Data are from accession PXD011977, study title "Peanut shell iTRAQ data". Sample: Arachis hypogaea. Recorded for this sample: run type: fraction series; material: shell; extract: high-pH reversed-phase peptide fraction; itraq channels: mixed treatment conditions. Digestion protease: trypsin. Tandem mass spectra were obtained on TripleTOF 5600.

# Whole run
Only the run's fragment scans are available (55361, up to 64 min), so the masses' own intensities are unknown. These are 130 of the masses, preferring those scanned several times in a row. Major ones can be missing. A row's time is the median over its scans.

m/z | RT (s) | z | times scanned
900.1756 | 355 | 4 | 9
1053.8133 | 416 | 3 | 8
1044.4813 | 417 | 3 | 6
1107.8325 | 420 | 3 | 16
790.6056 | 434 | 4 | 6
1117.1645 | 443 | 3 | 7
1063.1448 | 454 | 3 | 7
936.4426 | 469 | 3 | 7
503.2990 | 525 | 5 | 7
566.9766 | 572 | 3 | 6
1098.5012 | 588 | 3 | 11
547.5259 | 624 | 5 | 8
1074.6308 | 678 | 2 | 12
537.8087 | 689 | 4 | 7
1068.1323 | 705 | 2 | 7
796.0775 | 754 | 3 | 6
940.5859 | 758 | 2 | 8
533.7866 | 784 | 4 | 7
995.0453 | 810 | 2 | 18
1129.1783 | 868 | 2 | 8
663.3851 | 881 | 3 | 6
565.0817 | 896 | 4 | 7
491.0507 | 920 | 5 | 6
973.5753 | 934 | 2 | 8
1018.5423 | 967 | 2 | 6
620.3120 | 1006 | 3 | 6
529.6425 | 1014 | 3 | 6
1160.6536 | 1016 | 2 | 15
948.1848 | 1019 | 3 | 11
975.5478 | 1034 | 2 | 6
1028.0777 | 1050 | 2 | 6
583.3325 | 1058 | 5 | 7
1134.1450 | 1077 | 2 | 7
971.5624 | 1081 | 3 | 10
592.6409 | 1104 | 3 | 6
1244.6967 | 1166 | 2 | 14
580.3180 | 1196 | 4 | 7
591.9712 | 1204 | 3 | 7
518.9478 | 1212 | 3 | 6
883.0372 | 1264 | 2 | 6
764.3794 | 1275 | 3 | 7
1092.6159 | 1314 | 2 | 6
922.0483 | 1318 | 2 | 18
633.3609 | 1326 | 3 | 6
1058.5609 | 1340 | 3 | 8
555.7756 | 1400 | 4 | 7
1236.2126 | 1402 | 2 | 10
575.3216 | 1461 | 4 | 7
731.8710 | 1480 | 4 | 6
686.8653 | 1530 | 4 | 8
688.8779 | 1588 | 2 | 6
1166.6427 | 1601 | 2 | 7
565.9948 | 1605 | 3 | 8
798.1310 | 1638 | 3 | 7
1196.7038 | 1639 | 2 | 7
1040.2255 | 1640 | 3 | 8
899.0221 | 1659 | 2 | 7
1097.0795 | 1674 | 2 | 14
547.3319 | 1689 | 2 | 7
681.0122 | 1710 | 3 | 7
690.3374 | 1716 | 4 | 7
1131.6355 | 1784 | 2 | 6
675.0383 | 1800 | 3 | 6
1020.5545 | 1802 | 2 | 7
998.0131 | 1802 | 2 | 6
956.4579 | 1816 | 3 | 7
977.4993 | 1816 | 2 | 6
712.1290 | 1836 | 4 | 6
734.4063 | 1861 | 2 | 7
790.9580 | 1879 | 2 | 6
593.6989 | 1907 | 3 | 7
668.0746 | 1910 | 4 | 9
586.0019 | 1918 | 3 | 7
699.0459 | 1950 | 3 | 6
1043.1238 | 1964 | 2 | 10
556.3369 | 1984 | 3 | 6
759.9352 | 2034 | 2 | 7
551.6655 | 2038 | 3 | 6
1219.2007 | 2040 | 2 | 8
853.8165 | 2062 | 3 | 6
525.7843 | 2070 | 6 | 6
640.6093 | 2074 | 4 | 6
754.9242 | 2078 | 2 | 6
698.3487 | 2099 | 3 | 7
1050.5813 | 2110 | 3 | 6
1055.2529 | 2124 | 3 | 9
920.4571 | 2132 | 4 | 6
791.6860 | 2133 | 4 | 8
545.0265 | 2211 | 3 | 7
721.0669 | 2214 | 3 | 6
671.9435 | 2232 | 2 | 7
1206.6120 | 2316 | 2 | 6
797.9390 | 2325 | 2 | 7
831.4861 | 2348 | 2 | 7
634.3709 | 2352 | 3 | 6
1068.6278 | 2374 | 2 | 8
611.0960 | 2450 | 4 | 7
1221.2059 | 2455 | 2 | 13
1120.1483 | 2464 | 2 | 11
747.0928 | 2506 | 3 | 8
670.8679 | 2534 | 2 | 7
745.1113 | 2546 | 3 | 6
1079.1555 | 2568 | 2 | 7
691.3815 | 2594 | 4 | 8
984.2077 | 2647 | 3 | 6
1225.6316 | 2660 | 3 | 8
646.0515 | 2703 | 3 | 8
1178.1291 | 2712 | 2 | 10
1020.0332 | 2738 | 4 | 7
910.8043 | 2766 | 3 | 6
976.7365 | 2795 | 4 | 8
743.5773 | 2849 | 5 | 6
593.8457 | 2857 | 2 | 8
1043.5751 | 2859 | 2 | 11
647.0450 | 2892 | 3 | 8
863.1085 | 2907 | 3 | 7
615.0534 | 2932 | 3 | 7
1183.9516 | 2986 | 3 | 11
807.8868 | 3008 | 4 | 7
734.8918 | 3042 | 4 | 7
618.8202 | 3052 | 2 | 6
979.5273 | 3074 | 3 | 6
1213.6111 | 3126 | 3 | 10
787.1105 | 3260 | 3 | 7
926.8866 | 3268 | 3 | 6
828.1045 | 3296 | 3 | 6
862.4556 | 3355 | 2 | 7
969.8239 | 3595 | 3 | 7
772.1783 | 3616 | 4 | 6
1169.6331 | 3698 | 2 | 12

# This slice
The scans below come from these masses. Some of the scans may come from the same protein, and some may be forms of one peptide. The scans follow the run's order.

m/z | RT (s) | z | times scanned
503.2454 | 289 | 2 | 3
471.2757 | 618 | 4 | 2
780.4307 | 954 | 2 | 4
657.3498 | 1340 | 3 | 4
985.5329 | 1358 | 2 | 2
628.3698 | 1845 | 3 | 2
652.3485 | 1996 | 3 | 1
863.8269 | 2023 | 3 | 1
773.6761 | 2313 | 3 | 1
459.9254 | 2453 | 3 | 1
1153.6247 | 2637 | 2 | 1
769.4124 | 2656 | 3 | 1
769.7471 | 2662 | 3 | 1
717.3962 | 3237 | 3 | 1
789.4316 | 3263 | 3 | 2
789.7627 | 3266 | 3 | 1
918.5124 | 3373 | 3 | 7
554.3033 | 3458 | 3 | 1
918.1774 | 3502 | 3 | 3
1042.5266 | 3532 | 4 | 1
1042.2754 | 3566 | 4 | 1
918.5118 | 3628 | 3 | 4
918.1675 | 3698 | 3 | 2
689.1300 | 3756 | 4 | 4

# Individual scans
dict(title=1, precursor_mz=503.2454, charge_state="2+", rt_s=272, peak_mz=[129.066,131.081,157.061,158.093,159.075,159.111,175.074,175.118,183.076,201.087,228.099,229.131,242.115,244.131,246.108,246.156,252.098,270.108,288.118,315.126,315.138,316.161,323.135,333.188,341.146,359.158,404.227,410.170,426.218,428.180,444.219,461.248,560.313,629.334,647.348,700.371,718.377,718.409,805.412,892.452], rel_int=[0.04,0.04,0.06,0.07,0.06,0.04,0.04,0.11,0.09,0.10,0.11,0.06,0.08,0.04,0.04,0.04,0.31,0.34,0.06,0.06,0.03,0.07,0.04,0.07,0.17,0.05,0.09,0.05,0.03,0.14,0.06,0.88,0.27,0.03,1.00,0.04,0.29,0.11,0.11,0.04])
Labelled peaks: 647.35 [y7] | 461.25 [y5] | 270.11 [b3-H2O] | 718.38 [y8] | 560.31 [y6] | 341.15 [b4-H2O] | 428.18 [b5-H2O] | 805.41 [y9] | 228.10 [int. SSA-H2O] | 175.12 [y1] | 201.09 [b2] | 183.08 [b2-H2O] | 404.23 [y4] | 333.19 [y3] | 158.09 [y1-NH3] | 316.16 [y3-NH3] | 288.12 [b3] | 229.13 [y2-NH3] | 159.08 [int. SA] | 444.22 [y5-NH3] | 359.16 [b4] | 246.11 [int. SSA] | 700.37 [y8-H2O] | 131.08 [int. SA-CO] | 244.13 [int. SVG] | 246.16 [y2] | 129.07 [int. GA] | 892.45 [y10] | 629.33 [y7-H2O]
Peptide: (+42.01)-ASSASVGASAR
Chance of being right: 99%
Lower-ranked matches: none found
From: UDP-glucuronate decarboxylase (Ahy_A03g016988, A0A445E4X9)

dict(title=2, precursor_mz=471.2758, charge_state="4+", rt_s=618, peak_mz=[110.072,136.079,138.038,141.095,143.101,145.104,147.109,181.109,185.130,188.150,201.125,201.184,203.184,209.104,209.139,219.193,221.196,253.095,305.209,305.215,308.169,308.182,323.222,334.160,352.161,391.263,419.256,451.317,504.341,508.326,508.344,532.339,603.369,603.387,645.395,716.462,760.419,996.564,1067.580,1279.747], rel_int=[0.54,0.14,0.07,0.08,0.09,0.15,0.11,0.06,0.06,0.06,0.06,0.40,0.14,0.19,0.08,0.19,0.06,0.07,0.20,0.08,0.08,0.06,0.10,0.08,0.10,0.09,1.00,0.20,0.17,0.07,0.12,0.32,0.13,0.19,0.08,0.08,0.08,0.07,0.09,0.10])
Labelled peaks: 419.26 [b1] | 110.07 [imm. H] | 532.34 [b2] | 451.32 [y1] | 209.10 [int. AH] | 504.34 [a2] | 603.37 [b3] | 508.34 [y2] | 1279.75 [y9] | 352.16 [int. HVD] | 1067.58 [y7] | 391.26 [a1] | 308.17 [int. VAH] | 305.22 [cleaved tag] | 760.42 [y4] | 645.40 [y3] | 716.46 [b4] | 996.56 [y6] | 185.13 [int. IA] | 181.11 [int. AH-CO]
Peptide: (+304.21)-NIAIVAHVDHGK(+304.21)
Chance of being right: 99%
Lower-ranked matches: none found
From: Tr-type G domain-containing protein (Ahy_B02g060289, A0A445AIA8)

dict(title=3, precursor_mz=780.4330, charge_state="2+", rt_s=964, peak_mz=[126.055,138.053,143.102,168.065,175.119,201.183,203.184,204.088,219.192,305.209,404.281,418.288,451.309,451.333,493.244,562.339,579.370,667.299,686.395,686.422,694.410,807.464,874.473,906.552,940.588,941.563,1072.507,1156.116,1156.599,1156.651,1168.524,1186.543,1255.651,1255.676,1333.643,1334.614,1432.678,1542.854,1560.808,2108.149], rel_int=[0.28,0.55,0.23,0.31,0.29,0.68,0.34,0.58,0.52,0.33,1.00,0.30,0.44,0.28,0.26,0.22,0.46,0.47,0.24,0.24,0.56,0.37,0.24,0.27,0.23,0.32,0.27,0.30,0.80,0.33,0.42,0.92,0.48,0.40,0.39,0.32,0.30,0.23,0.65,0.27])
Labelled peaks: 404.28 [b1] | 1156.60 [y12] | 175.12 [y1] | 686.40 [y7]
Peptide: (+304.21)-VGQAVDVVGQAGR
Chance of being right: 55%
Lower-ranked matches: none found
From: 26S proteasome non-ATPase regulatory subunit 2 homolog (Ahy_A03g015199, A0A445E060), if the peptide is right

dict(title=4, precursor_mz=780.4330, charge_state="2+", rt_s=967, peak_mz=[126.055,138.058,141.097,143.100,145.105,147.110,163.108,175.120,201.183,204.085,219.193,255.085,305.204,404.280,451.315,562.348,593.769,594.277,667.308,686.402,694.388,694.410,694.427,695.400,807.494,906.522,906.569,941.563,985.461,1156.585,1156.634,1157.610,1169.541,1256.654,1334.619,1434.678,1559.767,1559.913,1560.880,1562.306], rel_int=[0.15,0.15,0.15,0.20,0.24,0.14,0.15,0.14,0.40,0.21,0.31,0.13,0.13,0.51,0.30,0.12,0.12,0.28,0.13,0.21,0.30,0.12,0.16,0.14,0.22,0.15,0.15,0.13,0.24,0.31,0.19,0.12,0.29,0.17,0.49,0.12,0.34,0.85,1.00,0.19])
Labelled peaks: none
Peptide: unassigned

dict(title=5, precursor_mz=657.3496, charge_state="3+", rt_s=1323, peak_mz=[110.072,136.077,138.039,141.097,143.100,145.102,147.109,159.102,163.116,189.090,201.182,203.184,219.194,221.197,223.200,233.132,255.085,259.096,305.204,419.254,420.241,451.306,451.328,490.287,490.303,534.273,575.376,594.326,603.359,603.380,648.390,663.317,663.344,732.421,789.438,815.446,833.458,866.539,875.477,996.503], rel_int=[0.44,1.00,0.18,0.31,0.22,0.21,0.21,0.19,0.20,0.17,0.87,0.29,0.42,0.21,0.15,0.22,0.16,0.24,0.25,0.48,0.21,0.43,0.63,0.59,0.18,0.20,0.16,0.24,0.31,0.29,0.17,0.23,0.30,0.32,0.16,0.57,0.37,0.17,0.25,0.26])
Labelled peaks: 136.08 [imm. Y] | 490.29 [b2] | 815.45 [b5-H2O] | 419.25 [b1] | 833.46 [b5] | 732.42 [b4] | 603.38 [b3] | 875.48 [y4] | 575.38 [a3]
Peptide: (+304.21)-NALETYVYNM(+15.99)K(+304.21)
Chance of being right: 98%
Lower-ranked matches: none found
From: Luminal-binding protein (Ahy_B03g064609, A0A444ZZY1)

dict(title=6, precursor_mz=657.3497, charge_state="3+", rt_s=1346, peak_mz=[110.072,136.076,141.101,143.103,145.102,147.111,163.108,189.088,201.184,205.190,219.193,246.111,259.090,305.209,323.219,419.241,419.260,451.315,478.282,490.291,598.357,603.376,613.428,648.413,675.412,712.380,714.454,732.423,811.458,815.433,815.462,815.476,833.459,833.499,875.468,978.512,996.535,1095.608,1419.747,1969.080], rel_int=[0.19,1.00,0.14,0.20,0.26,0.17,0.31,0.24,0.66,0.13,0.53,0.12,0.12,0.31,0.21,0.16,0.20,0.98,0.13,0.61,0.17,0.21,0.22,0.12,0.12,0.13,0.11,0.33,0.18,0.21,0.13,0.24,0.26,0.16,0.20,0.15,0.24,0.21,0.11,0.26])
Same precursor as scan 5 and at about the same time. The peaks in common include scan 5's b1, b2, b3, b4, b5 and y4.
Labelled peaks: 136.08 [imm. Y] | 451.32 [y1] | 490.29 [b2] | 732.42 [b4] | 833.46 [b5] | 996.54 [b6] | 603.38 [b3] | 1095.61 [b7] | 419.26 [b1] | 875.47 [y4] | 598.36 [y2] | 978.51 [b6-H2O] | 815.46 [b5-H2O]
Peptide: (+304.21)-NALETYVYNM(+15.99)K(+304.21)
Chance of being right: 99%
Lower-ranked matches: none found
From: Luminal-binding protein (Ahy_B03g064609, A0A444ZZY1)

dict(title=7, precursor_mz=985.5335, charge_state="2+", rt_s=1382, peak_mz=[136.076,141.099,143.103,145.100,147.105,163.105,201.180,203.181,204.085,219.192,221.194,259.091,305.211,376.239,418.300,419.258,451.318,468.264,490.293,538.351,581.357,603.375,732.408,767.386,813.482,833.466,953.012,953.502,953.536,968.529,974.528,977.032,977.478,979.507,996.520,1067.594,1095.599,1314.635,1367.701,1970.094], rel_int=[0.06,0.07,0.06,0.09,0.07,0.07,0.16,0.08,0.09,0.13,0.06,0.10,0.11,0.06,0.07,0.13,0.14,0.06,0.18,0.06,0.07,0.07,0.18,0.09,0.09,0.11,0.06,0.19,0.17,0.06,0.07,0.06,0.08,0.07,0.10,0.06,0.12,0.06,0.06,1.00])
The same neutral mass as scan 6, at another charge. The peaks in common include scan 6's b1, b2, b3, b5, b6, b7 and y1.
Labelled peaks: 490.29 [b2] | 953.54 [prec-CH4SO^2] | 451.32 [y1] | 419.26 [b1] | 1095.60 [b7] | 305.21 [cleaved tag] | 833.47 [b5] | 996.52 [b6] | 979.51 [b6-NH3] | 603.38 [b3] | 974.53 [y5] | 968.53 [a6] | 136.08 [imm. Y]
Peptide: (+304.21)-NALETYVYNM(+15.99)K(+304.21)
Chance of being right: 99%
Lower-ranked matches: none found
From: Luminal-binding protein (Ahy_B03g064609, A0A444ZZY1)

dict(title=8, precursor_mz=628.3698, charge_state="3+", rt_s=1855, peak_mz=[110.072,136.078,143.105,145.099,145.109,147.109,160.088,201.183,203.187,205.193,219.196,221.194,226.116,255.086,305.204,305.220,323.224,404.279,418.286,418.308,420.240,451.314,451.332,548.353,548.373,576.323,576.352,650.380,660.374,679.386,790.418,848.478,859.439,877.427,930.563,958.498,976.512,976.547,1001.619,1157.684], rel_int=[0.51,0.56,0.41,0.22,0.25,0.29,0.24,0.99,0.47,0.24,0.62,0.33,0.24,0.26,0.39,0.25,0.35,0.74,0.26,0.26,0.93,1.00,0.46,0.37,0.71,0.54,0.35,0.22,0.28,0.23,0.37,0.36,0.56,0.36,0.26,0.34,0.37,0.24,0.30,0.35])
Labelled peaks: 451.31 [y1] | 420.24 [b1] | 548.37 [y2] | 859.44 [b6-H2O] | 576.32 [b3] | 790.42 [b5] | 976.51 [b7] | 958.50 [b7-H2O]
Peptide: (+304.21)-DVGVN(+0.98)SVVLFPK(+304.21)
Chance of being right: 98%
Lower-ranked matches: none found
From: Delta-aminolevulinic acid dehydratase (Ahy_A07g033747, A0A445CA05)

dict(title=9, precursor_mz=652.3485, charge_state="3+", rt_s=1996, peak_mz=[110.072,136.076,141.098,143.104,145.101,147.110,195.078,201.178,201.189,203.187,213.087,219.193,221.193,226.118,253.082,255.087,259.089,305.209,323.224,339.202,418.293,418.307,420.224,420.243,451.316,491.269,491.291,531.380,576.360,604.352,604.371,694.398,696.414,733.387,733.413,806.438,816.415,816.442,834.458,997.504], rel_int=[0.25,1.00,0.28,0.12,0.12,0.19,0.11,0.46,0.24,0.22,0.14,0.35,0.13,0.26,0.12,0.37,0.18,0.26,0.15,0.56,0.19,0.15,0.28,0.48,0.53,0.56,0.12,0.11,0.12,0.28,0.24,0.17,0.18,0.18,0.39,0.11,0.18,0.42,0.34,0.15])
Labelled peaks: 136.08 [imm. Y] | 491.27 [b2] | 451.32 [y1] | 420.24 [b1] | 816.44 [b5-H2O] | 733.41 [b4] | 834.46 [b5] | 604.35 [b3] | 696.41 [y3] | 997.50 [b6] | 576.36 [a3]
Peptide: (+304.21)-N(+0.98)ALETYVYNMK(+304.21)
Chance of being right: 99%
Lower-ranked matches: none found
From: Luminal-binding protein (Ahy_B03g064609, A0A444ZZY1)

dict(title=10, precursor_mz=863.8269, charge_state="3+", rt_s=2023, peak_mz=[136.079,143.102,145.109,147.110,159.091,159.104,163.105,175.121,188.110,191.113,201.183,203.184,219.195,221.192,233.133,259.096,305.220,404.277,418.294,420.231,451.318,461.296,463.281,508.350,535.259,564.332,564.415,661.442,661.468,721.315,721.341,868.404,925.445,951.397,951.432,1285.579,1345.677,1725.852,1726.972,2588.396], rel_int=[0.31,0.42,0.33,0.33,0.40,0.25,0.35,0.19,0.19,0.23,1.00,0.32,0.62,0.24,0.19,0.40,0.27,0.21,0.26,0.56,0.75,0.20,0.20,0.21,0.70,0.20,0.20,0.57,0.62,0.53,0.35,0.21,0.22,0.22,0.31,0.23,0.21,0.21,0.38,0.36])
Labelled peaks: 451.32 [y1] | 535.26 [b2] | 661.47 [y3] | 159.09 [imm. W] | 721.34 [b4] | 951.43 [b6-H2O] | 868.40 [b5] | 564.42 [y2]
Peptide: (+304.21)-DDADFTWEIVK(+304.21)PLK(+304.21)
Chance of being right: 90%
Lower-ranked matches: none found
From: S-adenosylmethionine synthase (Ahy_B06g080772, A0A444YIX8)

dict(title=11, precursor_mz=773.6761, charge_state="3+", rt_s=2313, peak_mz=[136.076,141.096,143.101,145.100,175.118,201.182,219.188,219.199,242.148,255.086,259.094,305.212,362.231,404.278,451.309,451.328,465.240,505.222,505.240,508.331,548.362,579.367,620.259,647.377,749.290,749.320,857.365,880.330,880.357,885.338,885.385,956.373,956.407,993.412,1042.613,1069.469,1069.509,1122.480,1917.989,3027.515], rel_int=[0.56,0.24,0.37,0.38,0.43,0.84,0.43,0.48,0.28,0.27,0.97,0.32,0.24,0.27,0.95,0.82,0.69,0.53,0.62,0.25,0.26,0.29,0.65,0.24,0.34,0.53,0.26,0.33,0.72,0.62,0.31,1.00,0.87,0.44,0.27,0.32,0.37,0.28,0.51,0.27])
Labelled peaks: 956.41 [b5] | 880.36 [y7] | 465.24 [b1] | 620.26 [y5] | 885.34 [b4] | 505.24 [y4] | 749.32 [y6] | 993.41 [y8] | 175.12 [y1] | 1069.47 [b6] | 305.21 [cleaved tag]
Peptide: (+304.21)-C(+57.02)MC(+57.02)EALQQIMEN(+0.98)QSDR selected as M+1
Chance of being right: 45%
Lower-ranked matches: (+304.21)-C(+57.02)MC(+57.02)EALQQ(+0.98)IMEN(+0.98)QSDR (confidence 40%)
A deamidated peptide is hard to tell from a heavier isotope of the unmodified one.
From: Conglutin-7 (Q6PSU2)

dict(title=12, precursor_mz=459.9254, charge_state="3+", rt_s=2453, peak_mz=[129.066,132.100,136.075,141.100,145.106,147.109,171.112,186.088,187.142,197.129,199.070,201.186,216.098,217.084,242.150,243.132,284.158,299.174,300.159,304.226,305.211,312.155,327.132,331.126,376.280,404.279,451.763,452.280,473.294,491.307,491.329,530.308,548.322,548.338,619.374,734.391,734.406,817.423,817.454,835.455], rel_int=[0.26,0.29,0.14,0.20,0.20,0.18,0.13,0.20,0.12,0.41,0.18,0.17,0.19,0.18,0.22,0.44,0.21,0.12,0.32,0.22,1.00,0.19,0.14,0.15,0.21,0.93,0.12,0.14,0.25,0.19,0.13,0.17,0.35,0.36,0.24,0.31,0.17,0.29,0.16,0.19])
Labelled peaks: 305.21 [cleaved tag] | 404.28 [b1] | 243.13 [y2-NH3] | 548.34 [b3] | 300.16 [y3-NH3] | 734.39 [b5] | 132.10 [y1] | 817.42 [b6-H2O] | 473.29 [b2-H2O] | 619.37 [b4] | 242.15 [y2-H2O] | 376.28 [a1] | 835.46 [b6] | 491.31 [b2] | 216.10 [int. SGA]
Peptide: (+304.21)-VSGADTILGQI
Chance of being right: 99%
Lower-ranked matches: none found
From: Glutaredoxin-dependent peroxiredoxin (Ahy_B04g069410, A0A444ZCL3)

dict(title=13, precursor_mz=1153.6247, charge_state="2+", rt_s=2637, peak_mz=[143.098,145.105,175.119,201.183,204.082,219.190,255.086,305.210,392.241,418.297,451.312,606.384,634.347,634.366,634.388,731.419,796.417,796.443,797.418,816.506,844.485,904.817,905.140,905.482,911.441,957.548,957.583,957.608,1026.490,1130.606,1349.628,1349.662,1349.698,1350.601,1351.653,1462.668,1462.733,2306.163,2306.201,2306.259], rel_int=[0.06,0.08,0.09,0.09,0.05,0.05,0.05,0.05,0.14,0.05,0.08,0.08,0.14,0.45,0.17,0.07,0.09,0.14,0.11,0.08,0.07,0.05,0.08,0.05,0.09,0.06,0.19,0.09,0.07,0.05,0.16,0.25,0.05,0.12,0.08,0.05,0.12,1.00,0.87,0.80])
Labelled peaks: 2306.20 [prec] | 634.37 [b3] | 957.58 [b6] | 1349.63 [y11] | 796.44 [y6] | 392.24 [b1] | 1462.73 [y12] | 175.12 [y1] | 911.44 [y7] | 606.38 [a3] | 731.42 [b4] | 1026.49 [y8] | 305.21 [cleaved tag]
Peptide: (+304.21)-SLEPILPPEDDFPYTIR
Chance of being right: 99%
Lower-ranked matches: none found
From: polyribonucleotide nucleotidyltransferase (Ahy_A06g029041, A0A445CS80)

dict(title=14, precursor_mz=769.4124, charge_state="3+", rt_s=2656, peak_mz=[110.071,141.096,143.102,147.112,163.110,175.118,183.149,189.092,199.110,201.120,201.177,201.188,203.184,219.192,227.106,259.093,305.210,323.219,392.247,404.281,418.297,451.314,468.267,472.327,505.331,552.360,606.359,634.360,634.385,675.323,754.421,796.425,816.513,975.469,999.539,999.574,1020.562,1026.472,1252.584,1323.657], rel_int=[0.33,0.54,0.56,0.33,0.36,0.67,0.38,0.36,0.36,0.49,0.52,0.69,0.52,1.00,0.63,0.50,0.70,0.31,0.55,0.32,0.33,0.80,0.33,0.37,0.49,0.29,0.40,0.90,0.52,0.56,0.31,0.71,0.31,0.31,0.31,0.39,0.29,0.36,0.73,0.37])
Same neutral mass as scan 13, in a different charge state and at about the same time. Recurring here: that scan's b1, b3, y1, y6 and y8.
Labelled peaks: 634.36 [b3] | 1252.58 [y10] | 796.43 [y6] | 305.21 [cleaved tag] | 175.12 [y1] | 675.32 [y11^2] | 392.25 [b1] | 505.33 [b2] | 1026.47 [y8]
Peptide: (+304.21)-SLEPILPPEDDFPYTIR
Chance of being right: 99%
Lower-ranked matches: none found
From: polyribonucleotide nucleotidyltransferase (Ahy_A06g029041, A0A445CS80)

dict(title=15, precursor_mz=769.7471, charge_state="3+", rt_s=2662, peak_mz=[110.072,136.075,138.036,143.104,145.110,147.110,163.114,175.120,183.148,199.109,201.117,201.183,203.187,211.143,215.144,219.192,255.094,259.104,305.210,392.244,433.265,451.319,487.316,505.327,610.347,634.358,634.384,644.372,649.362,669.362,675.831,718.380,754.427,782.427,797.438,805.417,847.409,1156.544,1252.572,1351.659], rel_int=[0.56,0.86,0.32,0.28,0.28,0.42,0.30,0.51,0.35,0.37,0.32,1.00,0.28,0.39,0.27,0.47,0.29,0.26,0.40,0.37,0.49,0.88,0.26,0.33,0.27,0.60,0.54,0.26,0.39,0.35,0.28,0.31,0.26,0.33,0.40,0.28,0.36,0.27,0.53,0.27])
Labelled peaks: 136.08 [imm. Y] | 634.38 [b3] | 1252.57 [y10] | 175.12 [y1] | 305.21 [cleaved tag] | 649.36 [y5] | 392.24 [b1] | 505.33 [b2] | 487.32 [b2-H2O]
Peptide: (+304.21)-SLEPILPPEDDFPYTIR selected as M+1
Chance of being right: 80%
Lower-ranked matches: none found
From: polyribonucleotide nucleotidyltransferase (Ahy_A06g029041, A0A445CS80), if the peptide is right

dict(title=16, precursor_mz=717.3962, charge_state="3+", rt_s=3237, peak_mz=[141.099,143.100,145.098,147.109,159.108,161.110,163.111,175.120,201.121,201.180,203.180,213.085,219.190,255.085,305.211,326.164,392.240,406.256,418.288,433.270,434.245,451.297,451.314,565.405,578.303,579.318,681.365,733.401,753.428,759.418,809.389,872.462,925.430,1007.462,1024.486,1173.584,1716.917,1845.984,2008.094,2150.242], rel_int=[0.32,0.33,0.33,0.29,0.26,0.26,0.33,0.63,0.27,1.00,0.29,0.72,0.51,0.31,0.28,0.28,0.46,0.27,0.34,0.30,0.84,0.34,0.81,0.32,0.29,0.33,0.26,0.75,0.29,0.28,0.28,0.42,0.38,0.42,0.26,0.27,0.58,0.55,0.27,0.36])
Labelled peaks: 733.40 [y7] | 175.12 [y1] | 1716.92 [y15] | 872.46 [y8-NH3] | 305.21 [cleaved tag] | 759.42 [b4] | 406.26 [a1]
Peptide: (+304.21)-EPDLLELFRPFGAVSR
Chance of being right: 90%
Lower-ranked matches: none found
From: Eukaryotic translation initiation factor 3 subunit G (Ahy_A03g011034, A0A445DPD6)

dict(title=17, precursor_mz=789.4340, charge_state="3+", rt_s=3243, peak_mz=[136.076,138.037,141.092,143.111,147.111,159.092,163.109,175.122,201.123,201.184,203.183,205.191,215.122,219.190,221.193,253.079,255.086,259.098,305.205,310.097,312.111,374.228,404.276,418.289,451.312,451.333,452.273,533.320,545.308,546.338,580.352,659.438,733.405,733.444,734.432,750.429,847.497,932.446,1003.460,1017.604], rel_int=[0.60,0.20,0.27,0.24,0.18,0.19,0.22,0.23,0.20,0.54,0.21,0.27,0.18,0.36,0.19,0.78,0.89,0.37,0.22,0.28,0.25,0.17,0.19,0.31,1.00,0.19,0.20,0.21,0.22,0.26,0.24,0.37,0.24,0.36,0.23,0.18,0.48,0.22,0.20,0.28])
Labelled peaks: 136.08 [imm. Y] | 847.50 [b6] | 659.44 [b4] | 418.29 [b1] | 1017.60 [b8] | 175.12 [y1] | 545.31 [y4]
Peptide: (+304.21)-IGAIMGLGIAYAGSQNEQLR
Chance of being right: 90%
Lower-ranked matches: none found
From: 26S proteasome non-ATPase regulatory subunit 2 homolog (Ahy_A03g015199, A0A445E060)

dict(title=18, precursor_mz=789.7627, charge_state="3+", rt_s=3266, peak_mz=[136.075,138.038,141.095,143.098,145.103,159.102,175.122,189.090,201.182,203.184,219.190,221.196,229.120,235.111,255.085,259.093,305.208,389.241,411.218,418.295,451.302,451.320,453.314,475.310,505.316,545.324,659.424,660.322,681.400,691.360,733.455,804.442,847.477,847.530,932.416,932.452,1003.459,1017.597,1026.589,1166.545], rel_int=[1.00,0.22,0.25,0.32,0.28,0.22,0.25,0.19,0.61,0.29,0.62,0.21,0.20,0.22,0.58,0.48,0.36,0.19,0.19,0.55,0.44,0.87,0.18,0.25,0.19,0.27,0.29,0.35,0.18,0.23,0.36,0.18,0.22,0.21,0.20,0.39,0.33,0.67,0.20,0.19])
Labelled peaks: 136.08 [imm. Y] | 1017.60 [b8] | 418.30 [b1] | 932.45 [y8] | 660.32 [y5] | 475.31 [b2] | 175.12 [y1] | 1166.55 [y10]
Peptide: (+304.21)-IGAIMGLGIAYAGSQN(+0.98)EQLR
Chance of being right: 20%
Lower-ranked matches: (+304.21)-IGAIMGLGIAYAGSQNEQ(+0.98)LR (confidence 20%)
The doubt is over which residue is modified.
From: 26S proteasome non-ATPase regulatory subunit 2 homolog (Ahy_A03g015199, A0A445E060), if the peptide is right

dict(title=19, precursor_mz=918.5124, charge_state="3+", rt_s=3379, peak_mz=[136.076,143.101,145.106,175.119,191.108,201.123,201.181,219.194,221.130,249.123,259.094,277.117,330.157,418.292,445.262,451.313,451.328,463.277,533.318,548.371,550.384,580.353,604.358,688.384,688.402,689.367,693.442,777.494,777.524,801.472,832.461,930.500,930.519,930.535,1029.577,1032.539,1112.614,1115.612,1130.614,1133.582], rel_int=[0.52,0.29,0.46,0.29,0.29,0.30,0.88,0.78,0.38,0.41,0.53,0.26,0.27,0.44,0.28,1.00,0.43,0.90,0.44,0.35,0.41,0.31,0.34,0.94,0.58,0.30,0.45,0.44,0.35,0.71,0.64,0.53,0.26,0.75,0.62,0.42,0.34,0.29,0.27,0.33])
Labelled peaks: 451.31 [y1] | 463.28 [b2] | 801.47 [b5] | 1029.58 [b7] | 688.40 [b4] | 550.38 [y2] | 777.52 [y4] | 1112.61 [b8-H2O] | 445.26 [b2-H2O] | 1130.61 [b8] | 930.52 [b6]
Peptide: (+304.21)-GTPQIEVTFEVDAN(+0.98)GILNVK(+304.21)
Chance of being right: 30%
Lower-ranked matches: (+304.21)-GTPQIEVTFEVDANGILNVK(+304.21) selected as M+1 (confidence 30%); (+304.21)-GTPQIEVTFEVDANGILN(+0.98)VK(+304.21) (confidence 20%)
From: Luminal-binding protein (Ahy_B03g064609, A0A444ZZY1), if the peptide is right

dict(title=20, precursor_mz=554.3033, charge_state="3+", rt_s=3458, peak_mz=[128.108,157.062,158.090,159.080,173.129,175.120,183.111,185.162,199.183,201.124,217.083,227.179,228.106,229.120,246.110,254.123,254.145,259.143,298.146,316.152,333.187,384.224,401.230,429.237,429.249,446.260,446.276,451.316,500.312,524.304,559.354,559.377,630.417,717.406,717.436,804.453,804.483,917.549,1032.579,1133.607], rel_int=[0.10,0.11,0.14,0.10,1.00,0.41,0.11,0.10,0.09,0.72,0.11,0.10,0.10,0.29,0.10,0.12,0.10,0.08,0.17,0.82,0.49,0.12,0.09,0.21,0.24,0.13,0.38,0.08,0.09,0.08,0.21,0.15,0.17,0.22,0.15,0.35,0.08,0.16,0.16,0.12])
Labelled peaks: 173.13 [a2] | 316.15 [b3] | 201.12 [b2] | 333.19 [y3] | 175.12 [y1] | 446.28 [y4] | 804.45 [y8] | 229.12 [int. LD] | 429.25 [y4-NH3] | 559.35 [y5] | 429.24 [b4] | 298.15 [b3-H2O] | 917.55 [y9] | 1032.58 [y10] | 717.44 [y7] | 158.09 [y1-NH3] | 1133.61 [y11] | 217.08 [int. TD] | 183.11 [b2-H2O] | 246.11 [int. SSA] | 259.14 [y2-NH3]
Peptide: SLDLVTDLSSALLGTR
Chance of being right: 99%
Lower-ranked matches: none found
From: Glutaredoxin-dependent peroxiredoxin (Ahy_B04g069410, A0A444ZCL3)

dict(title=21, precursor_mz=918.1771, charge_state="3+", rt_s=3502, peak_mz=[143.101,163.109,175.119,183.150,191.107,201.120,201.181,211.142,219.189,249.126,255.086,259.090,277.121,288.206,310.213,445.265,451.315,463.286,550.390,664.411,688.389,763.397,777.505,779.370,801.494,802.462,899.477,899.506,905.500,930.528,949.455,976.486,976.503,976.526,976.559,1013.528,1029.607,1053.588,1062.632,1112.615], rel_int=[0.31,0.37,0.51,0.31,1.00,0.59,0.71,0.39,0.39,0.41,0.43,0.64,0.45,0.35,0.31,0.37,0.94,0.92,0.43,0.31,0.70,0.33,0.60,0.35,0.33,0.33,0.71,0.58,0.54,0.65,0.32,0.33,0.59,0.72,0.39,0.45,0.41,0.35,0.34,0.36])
Labelled peaks: 451.32 [y1] | 463.29 [b2] | 976.53 [y15^2] | 688.39 [b4] | 930.53 [b6] | 777.51 [y4] | 550.39 [y2] | 1029.61 [b7] | 445.27 [b2-H2O] | 1112.62 [b8-H2O]
Peptide: (+304.21)-GTPQIEVTFEVDANGILNVK(+304.21)
Chance of being right: 90%
Lower-ranked matches: none found
From: Luminal-binding protein (Ahy_B03g064609, A0A444ZZY1)

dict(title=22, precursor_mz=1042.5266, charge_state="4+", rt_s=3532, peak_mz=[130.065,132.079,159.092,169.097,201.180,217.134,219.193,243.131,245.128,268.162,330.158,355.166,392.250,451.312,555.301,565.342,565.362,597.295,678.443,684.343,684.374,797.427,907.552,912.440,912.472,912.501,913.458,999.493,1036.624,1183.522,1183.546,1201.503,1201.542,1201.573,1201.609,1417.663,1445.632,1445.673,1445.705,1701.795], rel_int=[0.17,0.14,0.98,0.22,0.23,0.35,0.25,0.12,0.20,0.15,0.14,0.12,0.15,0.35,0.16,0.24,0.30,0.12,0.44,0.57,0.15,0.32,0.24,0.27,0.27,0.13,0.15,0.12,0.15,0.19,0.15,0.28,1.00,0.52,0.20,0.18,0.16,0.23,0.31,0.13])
Labelled peaks: 1201.54 [b8] | 159.09 [imm. W] | 684.34 [b3] | 678.44 [y3] | 217.13 [int. PF-CO] | 451.31 [y1] | 797.43 [b4] | 565.36 [y2] | 912.47 [b5] | 907.55 [y5] | 1445.67 [b10] | 169.10 [int. PA] | 245.13 [int. PF] | 555.30 [b2] | 392.25 [b1] | 1183.55 [b8-H2O] | 999.49 [b6]
Peptide: (+304.21)-SYELDSSDPFWAAN(+0.98)GSLEFPAVAEEIETQLNK(+304.21)
Chance of being right: 45%
Lower-ranked matches: (+304.21)-SYELDSSDPFWAANGSLEFPAVAEEIETQLNK(+304.21) selected as M+1 (confidence 40%)
A deamidated peptide is hard to tell from a heavier isotope of the unmodified one.
From: SEC1 family transport protein SLY1 (Ahy_B03g062164, A0A444ZT86)

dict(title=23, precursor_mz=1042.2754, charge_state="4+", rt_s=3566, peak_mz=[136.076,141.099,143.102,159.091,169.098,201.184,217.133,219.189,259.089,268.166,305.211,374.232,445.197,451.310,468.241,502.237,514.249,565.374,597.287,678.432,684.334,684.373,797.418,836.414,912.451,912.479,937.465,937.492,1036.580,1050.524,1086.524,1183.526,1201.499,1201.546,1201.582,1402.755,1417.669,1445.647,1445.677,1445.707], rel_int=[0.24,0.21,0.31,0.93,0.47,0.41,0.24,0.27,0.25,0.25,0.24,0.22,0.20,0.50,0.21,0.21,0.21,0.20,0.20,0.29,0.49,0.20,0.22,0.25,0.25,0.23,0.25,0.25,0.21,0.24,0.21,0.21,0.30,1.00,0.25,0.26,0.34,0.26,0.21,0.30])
Labelled peaks: 1201.55 [b8] | 159.09 [imm. W] | 451.31 [y1] | 684.33 [b3] | 1417.67 [a10] | 678.43 [y3] | 912.45 [b5] | 136.08 [imm. Y] | 305.21 [cleaved tag] | 797.42 [b4] | 1183.53 [b8-H2O] | 468.24 [int. PAVAE] | 502.24 [int. PFWA] | 1445.68 [b10] | 1036.58 [y6] | 1086.52 [b7]
Peptide: (+304.21)-SYELDSSDPFWAANGSLEFPAVAEEIETQLNK(+304.21)
Chance of being right: 60%
Lower-ranked matches: none found
From: SEC1 family transport protein SLY1 (Ahy_B03g062164, A0A444ZT86), if the peptide is right

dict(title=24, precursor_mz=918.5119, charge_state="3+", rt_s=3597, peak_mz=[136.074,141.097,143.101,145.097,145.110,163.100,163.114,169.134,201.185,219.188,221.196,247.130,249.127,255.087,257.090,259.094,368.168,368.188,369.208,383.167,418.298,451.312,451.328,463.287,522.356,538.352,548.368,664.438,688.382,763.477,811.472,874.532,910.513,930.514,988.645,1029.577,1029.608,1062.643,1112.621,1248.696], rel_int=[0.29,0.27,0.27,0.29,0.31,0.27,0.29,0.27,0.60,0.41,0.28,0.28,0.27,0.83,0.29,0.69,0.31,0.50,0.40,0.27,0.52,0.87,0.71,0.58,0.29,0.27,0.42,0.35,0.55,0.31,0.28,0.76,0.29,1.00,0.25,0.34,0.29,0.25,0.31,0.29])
Relative to scan 21, this peptide measures about 1.00 Da heavier. Recurring here: scan 21's b2, b4, b6 and y1.
Labelled peaks: 930.51 [b6] | 451.31 [y1] | 463.29 [b2] | 688.38 [b4] | 664.44 [y3] | 1029.58 [b7] | 1112.62 [b8-H2O] | 1248.70 [y9] | 1062.64 [y7]
Peptide: (+304.21)-GTPQIEVTFEVDAN(+0.98)GILNVK(+304.21)
Chance of being right: 65%
Lower-ranked matches: (+304.21)-GTPQIEVTFEVDANGILN(+0.98)VK(+304.21) (confidence 10%)
The doubt is over which residue is modified.
From: Luminal-binding protein (Ahy_B03g064609, A0A444ZZY1), if the peptide is right

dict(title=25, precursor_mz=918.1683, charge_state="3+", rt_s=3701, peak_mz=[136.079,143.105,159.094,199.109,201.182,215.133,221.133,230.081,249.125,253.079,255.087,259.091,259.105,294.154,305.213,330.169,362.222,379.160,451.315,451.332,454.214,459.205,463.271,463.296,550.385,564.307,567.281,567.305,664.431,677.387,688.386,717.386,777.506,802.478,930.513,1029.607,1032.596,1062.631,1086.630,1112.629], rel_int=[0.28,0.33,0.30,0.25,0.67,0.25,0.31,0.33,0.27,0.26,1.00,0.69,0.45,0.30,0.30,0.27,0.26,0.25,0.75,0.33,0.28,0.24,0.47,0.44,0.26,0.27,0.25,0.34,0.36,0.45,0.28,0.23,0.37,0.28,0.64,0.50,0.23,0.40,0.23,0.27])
The same precursor as scan 21, but 3 min later. Recurring here: scan 21's b4, b6, b7, y1, y2 and y4.
Labelled peaks: 451.32 [y1] | 930.51 [b6] | 1029.61 [b7] | 463.27 [b2] | 777.51 [y4] | 664.43 [y3] | 305.21 [cleaved tag] | 688.39 [b4] | 1112.63 [b8-H2O] | 550.39 [y2]
Peptide: (+304.21)-GTPQIEVTFEVDANGILNVK(+304.21)
Chance of being right: 90%
Lower-ranked matches: none found
From: Luminal-binding protein (Ahy_B03g064609, A0A444ZZY1)

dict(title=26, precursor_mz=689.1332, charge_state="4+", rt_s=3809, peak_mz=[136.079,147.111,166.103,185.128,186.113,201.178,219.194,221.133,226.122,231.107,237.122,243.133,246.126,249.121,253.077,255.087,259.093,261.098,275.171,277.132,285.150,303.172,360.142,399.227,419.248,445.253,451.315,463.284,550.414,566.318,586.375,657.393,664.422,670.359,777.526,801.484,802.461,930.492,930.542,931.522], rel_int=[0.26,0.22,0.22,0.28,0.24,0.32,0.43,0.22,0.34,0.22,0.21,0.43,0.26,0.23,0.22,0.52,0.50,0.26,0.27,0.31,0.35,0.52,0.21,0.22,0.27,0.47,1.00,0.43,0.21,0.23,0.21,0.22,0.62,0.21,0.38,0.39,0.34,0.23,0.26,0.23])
Labelled peaks: 451.32 [y1] | 664.42 [y3] | 463.28 [b2] | 801.48 [b5] | 777.53 [y4] | 399.23 [int. N(+0.98)GIL]
Peptide: (+304.21)-GTPQIEVTFEVDAN(+0.98)GILNVK(+304.21)
Chance of being right: 55%
Lower-ranked matches: (+304.21)-GTPQIEVTFEVDANGILNVK(+304.21) selected as M+1 (confidence 15%); (+304.21)-GTPQ(+0.98)IEVTFEVDANGILNVK(+304.21) (confidence 10%)
From: Luminal-binding protein (Ahy_B03g064609, A0A444ZZY1), if the peptide is right

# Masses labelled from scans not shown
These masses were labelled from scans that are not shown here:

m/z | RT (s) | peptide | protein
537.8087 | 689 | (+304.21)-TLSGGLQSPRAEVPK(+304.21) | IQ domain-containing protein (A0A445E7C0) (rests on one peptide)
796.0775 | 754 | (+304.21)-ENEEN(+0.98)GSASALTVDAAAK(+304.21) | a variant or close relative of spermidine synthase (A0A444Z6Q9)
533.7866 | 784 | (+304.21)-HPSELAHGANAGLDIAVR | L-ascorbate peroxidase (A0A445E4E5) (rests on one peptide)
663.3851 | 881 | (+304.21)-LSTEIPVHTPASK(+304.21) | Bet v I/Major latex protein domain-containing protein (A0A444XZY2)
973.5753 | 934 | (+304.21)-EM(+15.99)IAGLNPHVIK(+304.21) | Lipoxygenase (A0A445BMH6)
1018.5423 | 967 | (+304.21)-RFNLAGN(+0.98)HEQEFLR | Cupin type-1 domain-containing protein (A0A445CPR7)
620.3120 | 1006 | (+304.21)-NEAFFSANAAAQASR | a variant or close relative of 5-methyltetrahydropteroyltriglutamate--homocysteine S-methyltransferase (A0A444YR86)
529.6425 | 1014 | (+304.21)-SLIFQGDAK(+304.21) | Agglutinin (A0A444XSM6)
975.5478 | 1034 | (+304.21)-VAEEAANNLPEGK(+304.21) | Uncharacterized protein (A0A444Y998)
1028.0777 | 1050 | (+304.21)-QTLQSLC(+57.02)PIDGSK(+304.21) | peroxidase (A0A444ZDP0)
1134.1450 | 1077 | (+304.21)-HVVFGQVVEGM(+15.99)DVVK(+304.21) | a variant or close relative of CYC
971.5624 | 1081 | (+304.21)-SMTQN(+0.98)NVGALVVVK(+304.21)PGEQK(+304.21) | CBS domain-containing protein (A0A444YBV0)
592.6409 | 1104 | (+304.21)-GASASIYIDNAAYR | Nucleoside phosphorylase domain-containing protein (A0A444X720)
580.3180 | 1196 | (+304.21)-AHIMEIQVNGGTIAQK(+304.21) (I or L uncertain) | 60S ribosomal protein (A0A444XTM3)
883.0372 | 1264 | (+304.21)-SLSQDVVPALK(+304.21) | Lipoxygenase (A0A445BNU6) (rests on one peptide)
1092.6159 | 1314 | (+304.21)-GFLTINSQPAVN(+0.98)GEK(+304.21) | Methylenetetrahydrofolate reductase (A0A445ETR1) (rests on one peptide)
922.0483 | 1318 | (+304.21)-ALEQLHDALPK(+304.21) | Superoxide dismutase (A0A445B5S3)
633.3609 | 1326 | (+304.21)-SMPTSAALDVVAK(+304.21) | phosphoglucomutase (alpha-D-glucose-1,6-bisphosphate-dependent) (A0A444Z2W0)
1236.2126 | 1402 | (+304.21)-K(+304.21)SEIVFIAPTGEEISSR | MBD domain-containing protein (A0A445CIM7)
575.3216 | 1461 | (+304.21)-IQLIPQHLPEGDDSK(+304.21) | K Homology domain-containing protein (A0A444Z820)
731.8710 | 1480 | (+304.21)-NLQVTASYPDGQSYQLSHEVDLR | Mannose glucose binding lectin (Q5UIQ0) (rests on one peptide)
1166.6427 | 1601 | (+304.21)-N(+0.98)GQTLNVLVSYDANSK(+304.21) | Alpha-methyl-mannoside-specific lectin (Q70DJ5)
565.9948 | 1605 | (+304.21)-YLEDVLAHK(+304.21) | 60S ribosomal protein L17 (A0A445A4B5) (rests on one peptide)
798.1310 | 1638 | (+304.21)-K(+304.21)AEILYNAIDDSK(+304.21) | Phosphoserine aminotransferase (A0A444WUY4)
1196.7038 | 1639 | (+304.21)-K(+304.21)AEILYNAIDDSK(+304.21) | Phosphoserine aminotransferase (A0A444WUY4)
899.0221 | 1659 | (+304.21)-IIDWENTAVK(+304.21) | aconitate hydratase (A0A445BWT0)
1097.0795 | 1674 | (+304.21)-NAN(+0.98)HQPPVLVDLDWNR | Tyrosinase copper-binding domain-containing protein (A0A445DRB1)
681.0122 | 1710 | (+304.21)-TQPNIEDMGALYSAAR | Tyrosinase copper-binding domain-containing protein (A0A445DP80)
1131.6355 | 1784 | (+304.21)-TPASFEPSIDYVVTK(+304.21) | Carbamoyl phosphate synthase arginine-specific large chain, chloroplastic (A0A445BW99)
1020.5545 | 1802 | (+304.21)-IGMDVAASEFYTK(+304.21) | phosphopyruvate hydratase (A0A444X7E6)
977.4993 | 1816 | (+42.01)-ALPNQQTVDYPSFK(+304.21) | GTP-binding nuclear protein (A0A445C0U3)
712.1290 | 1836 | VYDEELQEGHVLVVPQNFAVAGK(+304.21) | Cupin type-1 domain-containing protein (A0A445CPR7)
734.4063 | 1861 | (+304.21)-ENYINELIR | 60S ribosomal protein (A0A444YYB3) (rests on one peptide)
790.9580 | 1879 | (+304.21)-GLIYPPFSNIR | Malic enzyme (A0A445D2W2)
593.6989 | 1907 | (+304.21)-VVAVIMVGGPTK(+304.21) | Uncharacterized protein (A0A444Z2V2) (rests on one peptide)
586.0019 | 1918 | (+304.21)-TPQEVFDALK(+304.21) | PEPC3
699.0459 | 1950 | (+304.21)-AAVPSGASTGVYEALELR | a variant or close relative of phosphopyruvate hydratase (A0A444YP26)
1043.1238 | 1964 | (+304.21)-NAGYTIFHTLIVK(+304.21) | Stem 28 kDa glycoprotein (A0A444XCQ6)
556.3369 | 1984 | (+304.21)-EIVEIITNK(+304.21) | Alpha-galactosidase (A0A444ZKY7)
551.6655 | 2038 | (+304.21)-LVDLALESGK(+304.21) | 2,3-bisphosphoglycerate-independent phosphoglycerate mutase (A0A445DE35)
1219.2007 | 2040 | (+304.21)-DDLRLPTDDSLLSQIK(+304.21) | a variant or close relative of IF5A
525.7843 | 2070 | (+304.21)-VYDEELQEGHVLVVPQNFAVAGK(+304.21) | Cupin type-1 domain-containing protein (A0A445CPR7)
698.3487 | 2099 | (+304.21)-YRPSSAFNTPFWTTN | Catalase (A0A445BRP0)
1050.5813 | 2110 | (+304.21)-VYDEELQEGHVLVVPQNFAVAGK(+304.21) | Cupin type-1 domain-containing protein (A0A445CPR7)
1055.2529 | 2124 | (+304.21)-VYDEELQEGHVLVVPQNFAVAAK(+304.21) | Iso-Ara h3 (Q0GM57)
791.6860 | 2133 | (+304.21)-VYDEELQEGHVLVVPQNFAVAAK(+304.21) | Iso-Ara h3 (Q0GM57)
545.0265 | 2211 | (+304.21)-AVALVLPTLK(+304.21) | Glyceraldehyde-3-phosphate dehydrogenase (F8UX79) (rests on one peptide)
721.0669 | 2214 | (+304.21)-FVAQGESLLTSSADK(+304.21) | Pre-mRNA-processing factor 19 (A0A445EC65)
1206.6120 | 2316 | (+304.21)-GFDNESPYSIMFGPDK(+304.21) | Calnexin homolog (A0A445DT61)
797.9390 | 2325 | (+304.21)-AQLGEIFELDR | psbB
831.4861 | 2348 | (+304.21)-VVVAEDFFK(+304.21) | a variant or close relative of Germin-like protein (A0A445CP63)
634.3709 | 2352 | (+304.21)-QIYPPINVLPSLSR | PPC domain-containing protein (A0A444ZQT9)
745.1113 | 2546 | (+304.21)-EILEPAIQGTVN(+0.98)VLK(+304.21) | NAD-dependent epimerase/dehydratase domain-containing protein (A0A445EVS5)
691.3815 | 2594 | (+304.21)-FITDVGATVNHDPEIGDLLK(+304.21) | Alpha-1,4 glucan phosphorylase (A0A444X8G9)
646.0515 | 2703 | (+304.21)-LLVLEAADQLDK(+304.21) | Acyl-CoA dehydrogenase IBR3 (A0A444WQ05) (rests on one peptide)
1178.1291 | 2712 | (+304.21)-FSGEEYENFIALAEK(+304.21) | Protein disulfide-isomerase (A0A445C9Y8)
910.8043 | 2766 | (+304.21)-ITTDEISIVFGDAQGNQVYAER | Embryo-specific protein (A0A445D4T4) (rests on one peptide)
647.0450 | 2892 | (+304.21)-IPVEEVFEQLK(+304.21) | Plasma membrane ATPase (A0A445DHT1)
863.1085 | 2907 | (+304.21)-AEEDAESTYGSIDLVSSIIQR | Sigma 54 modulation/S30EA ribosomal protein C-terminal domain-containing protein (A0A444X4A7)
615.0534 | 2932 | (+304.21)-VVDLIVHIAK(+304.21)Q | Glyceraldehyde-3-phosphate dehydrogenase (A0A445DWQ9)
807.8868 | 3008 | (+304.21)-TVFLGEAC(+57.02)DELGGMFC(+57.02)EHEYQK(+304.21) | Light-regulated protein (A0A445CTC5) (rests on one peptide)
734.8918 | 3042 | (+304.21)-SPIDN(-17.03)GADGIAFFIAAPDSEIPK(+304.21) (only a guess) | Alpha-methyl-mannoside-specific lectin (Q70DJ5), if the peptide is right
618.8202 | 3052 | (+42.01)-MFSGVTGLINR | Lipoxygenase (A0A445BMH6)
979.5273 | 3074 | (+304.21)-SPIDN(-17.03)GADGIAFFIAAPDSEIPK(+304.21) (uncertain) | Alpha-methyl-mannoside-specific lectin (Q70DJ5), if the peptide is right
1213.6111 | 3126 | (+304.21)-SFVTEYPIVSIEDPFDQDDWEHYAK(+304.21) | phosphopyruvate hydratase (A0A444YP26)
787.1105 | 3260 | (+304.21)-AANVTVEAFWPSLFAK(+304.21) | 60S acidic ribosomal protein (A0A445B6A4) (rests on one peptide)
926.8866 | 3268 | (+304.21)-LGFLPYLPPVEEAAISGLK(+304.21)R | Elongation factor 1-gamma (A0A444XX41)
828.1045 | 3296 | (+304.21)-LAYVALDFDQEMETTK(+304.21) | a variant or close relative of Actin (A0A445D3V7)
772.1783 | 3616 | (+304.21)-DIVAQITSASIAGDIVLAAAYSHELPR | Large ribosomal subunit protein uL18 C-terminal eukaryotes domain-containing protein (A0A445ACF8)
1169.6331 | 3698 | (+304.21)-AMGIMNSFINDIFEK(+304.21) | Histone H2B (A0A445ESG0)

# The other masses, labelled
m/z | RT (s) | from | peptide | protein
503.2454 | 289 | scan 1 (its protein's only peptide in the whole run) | (+42.01)-ASSASVGASAR | UDP-glucuronate decarboxylase (A0A445E4X9) (rests on one peptide)
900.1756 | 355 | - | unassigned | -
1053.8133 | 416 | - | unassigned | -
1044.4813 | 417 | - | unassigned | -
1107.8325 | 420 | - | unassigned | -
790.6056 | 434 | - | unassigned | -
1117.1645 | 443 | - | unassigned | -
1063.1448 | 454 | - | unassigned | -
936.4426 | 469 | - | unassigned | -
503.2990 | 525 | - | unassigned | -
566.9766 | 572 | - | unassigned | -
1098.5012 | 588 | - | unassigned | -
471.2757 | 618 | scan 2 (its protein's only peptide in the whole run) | (+304.21)-NIAIVAHVDHGK(+304.21) | Tr-type G domain-containing protein (A0A445AIA8) (rests on one peptide)
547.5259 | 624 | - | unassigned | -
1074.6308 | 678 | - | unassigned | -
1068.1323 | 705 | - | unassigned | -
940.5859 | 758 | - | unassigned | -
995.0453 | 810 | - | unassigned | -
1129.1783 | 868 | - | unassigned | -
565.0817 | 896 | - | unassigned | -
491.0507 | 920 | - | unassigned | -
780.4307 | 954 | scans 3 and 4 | (+304.21)-VGQAVDVVGQAGR (uncertain) | 26S proteasome non-ATPase regulatory subunit 2 homolog (A0A445E060), if the peptide is right
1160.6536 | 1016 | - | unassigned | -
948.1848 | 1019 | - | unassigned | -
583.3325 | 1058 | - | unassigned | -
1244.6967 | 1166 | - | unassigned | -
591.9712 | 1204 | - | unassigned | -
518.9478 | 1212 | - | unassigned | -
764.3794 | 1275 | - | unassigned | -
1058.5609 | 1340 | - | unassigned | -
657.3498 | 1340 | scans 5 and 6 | (+304.21)-NALETYVYNM(+15.99)K(+304.21) | Luminal-binding protein (A0A444ZZY1)
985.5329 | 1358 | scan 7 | (+304.21)-NALETYVYNM(+15.99)K(+304.21) | Luminal-binding protein (A0A444ZZY1)
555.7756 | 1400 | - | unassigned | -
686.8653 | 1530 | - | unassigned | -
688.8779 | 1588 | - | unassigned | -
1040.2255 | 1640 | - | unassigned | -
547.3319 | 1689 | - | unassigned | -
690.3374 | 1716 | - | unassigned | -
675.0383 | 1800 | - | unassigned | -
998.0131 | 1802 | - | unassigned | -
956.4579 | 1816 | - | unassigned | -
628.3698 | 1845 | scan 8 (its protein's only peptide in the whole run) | (+304.21)-DVGVN(+0.98)SVVLFPK(+304.21) | Delta-aminolevulinic acid dehydratase (A0A445CA05) (rests on one peptide)
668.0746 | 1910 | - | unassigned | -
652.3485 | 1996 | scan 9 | (+304.21)-N(+0.98)ALETYVYNMK(+304.21) | Luminal-binding protein (A0A444ZZY1)
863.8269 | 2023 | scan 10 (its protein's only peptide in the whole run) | (+304.21)-DDADFTWEIVK(+304.21)PLK(+304.21) | S-adenosylmethionine synthase (A0A444YIX8) (rests on one peptide)
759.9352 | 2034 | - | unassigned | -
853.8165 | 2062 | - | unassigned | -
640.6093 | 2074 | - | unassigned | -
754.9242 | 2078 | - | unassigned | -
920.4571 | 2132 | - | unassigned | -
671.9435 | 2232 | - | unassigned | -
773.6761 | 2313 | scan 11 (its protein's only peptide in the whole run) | (+304.21)-C(+57.02)MC(+57.02)EALQQIMEN(+0.98)QSDR selected as M+1 (uncertain) | Conglutin-7 (Q6PSU2) (rests on one peptide)
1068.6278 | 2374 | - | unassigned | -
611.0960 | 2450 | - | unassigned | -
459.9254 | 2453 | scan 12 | (+304.21)-VSGADTILGQI | Glutaredoxin-dependent peroxiredoxin (A0A444ZCL3)
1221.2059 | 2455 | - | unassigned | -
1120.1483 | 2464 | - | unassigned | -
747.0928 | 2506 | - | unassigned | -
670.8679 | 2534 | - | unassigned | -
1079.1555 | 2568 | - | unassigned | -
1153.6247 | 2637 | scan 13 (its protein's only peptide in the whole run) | (+304.21)-SLEPILPPEDDFPYTIR | polyribonucleotide nucleotidyltransferase (A0A445CS80) (rests on one peptide)
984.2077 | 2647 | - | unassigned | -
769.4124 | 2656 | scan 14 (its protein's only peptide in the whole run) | (+304.21)-SLEPILPPEDDFPYTIR | polyribonucleotide nucleotidyltransferase (A0A445CS80) (rests on one peptide)
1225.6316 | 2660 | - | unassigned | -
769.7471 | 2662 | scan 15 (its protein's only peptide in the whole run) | (+304.21)-SLEPILPPEDDFPYTIR selected as M+1 (uncertain) | polyribonucleotide nucleotidyltransferase (A0A445CS80), if the peptide is right (rests on one peptide)
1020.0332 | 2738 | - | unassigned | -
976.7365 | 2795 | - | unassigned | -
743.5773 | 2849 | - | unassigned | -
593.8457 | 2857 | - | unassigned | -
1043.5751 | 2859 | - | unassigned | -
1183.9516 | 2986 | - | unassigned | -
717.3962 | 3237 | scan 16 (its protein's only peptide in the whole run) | (+304.21)-EPDLLELFRPFGAVSR | Eukaryotic translation initiation factor 3 subunit G (A0A445DPD6) (rests on one peptide)
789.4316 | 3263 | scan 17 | (+304.21)-IGAIMGLGIAYAGSQNEQLR | 26S proteasome non-ATPase regulatory subunit 2 homolog (A0A445E060)
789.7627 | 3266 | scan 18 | (+304.21)-IGAIMGLGIAYAGSQN(+0.98)EQLR (only a guess) | 26S proteasome non-ATPase regulatory subunit 2 homolog (A0A445E060), if the peptide is right
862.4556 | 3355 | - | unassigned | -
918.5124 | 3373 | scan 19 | (+304.21)-GTPQIEVTFEVDAN(+0.98)GILNVK(+304.21) (only a guess) | Luminal-binding protein (A0A444ZZY1), if the peptide is right
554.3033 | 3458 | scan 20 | SLDLVTDLSSALLGTR | Glutaredoxin-dependent peroxiredoxin (A0A444ZCL3)
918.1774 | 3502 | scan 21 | (+304.21)-GTPQIEVTFEVDANGILNVK(+304.21) | Luminal-binding protein (A0A444ZZY1)
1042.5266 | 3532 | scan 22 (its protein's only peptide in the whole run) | (+304.21)-SYELDSSDPFWAAN(+0.98)GSLEFPAVAEEIETQLNK(+304.21) (uncertain) | SEC1 family transport protein SLY1 (A0A444ZT86) (rests on one peptide)
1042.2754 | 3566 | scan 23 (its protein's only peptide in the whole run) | (+304.21)-SYELDSSDPFWAANGSLEFPAVAEEIETQLNK(+304.21) (uncertain) | SEC1 family transport protein SLY1 (A0A444ZT86), if the peptide is right (rests on one peptide)
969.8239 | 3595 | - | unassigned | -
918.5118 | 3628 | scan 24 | (+304.21)-GTPQIEVTFEVDAN(+0.98)GILNVK(+304.21) (uncertain) | Luminal-binding protein (A0A444ZZY1), if the peptide is right
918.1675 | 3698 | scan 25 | (+304.21)-GTPQIEVTFEVDANGILNVK(+304.21) | Luminal-binding protein (A0A444ZZY1)
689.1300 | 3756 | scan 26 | (+304.21)-GTPQIEVTFEVDAN(+0.98)GILNVK(+304.21) (uncertain) | Luminal-binding protein (A0A444ZZY1), if the peptide is right

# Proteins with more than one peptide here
- Scans 5, 6, 7, 9, 21 and 25: 2 peptides of Luminal-binding protein (Ahy_B03g064609, A0A444ZZY1). These scans cover residues 501-520 and 571-581 of its 668 residues. Scans 19, 24 and 26 may belong here too.
- Scans 12 and 20: 2 peptides of Glutaredoxin-dependent peroxiredoxin (Ahy_B04g069410, A0A444ZCL3). These scans cover residues 179-194 and 221-231 of its 231 residues.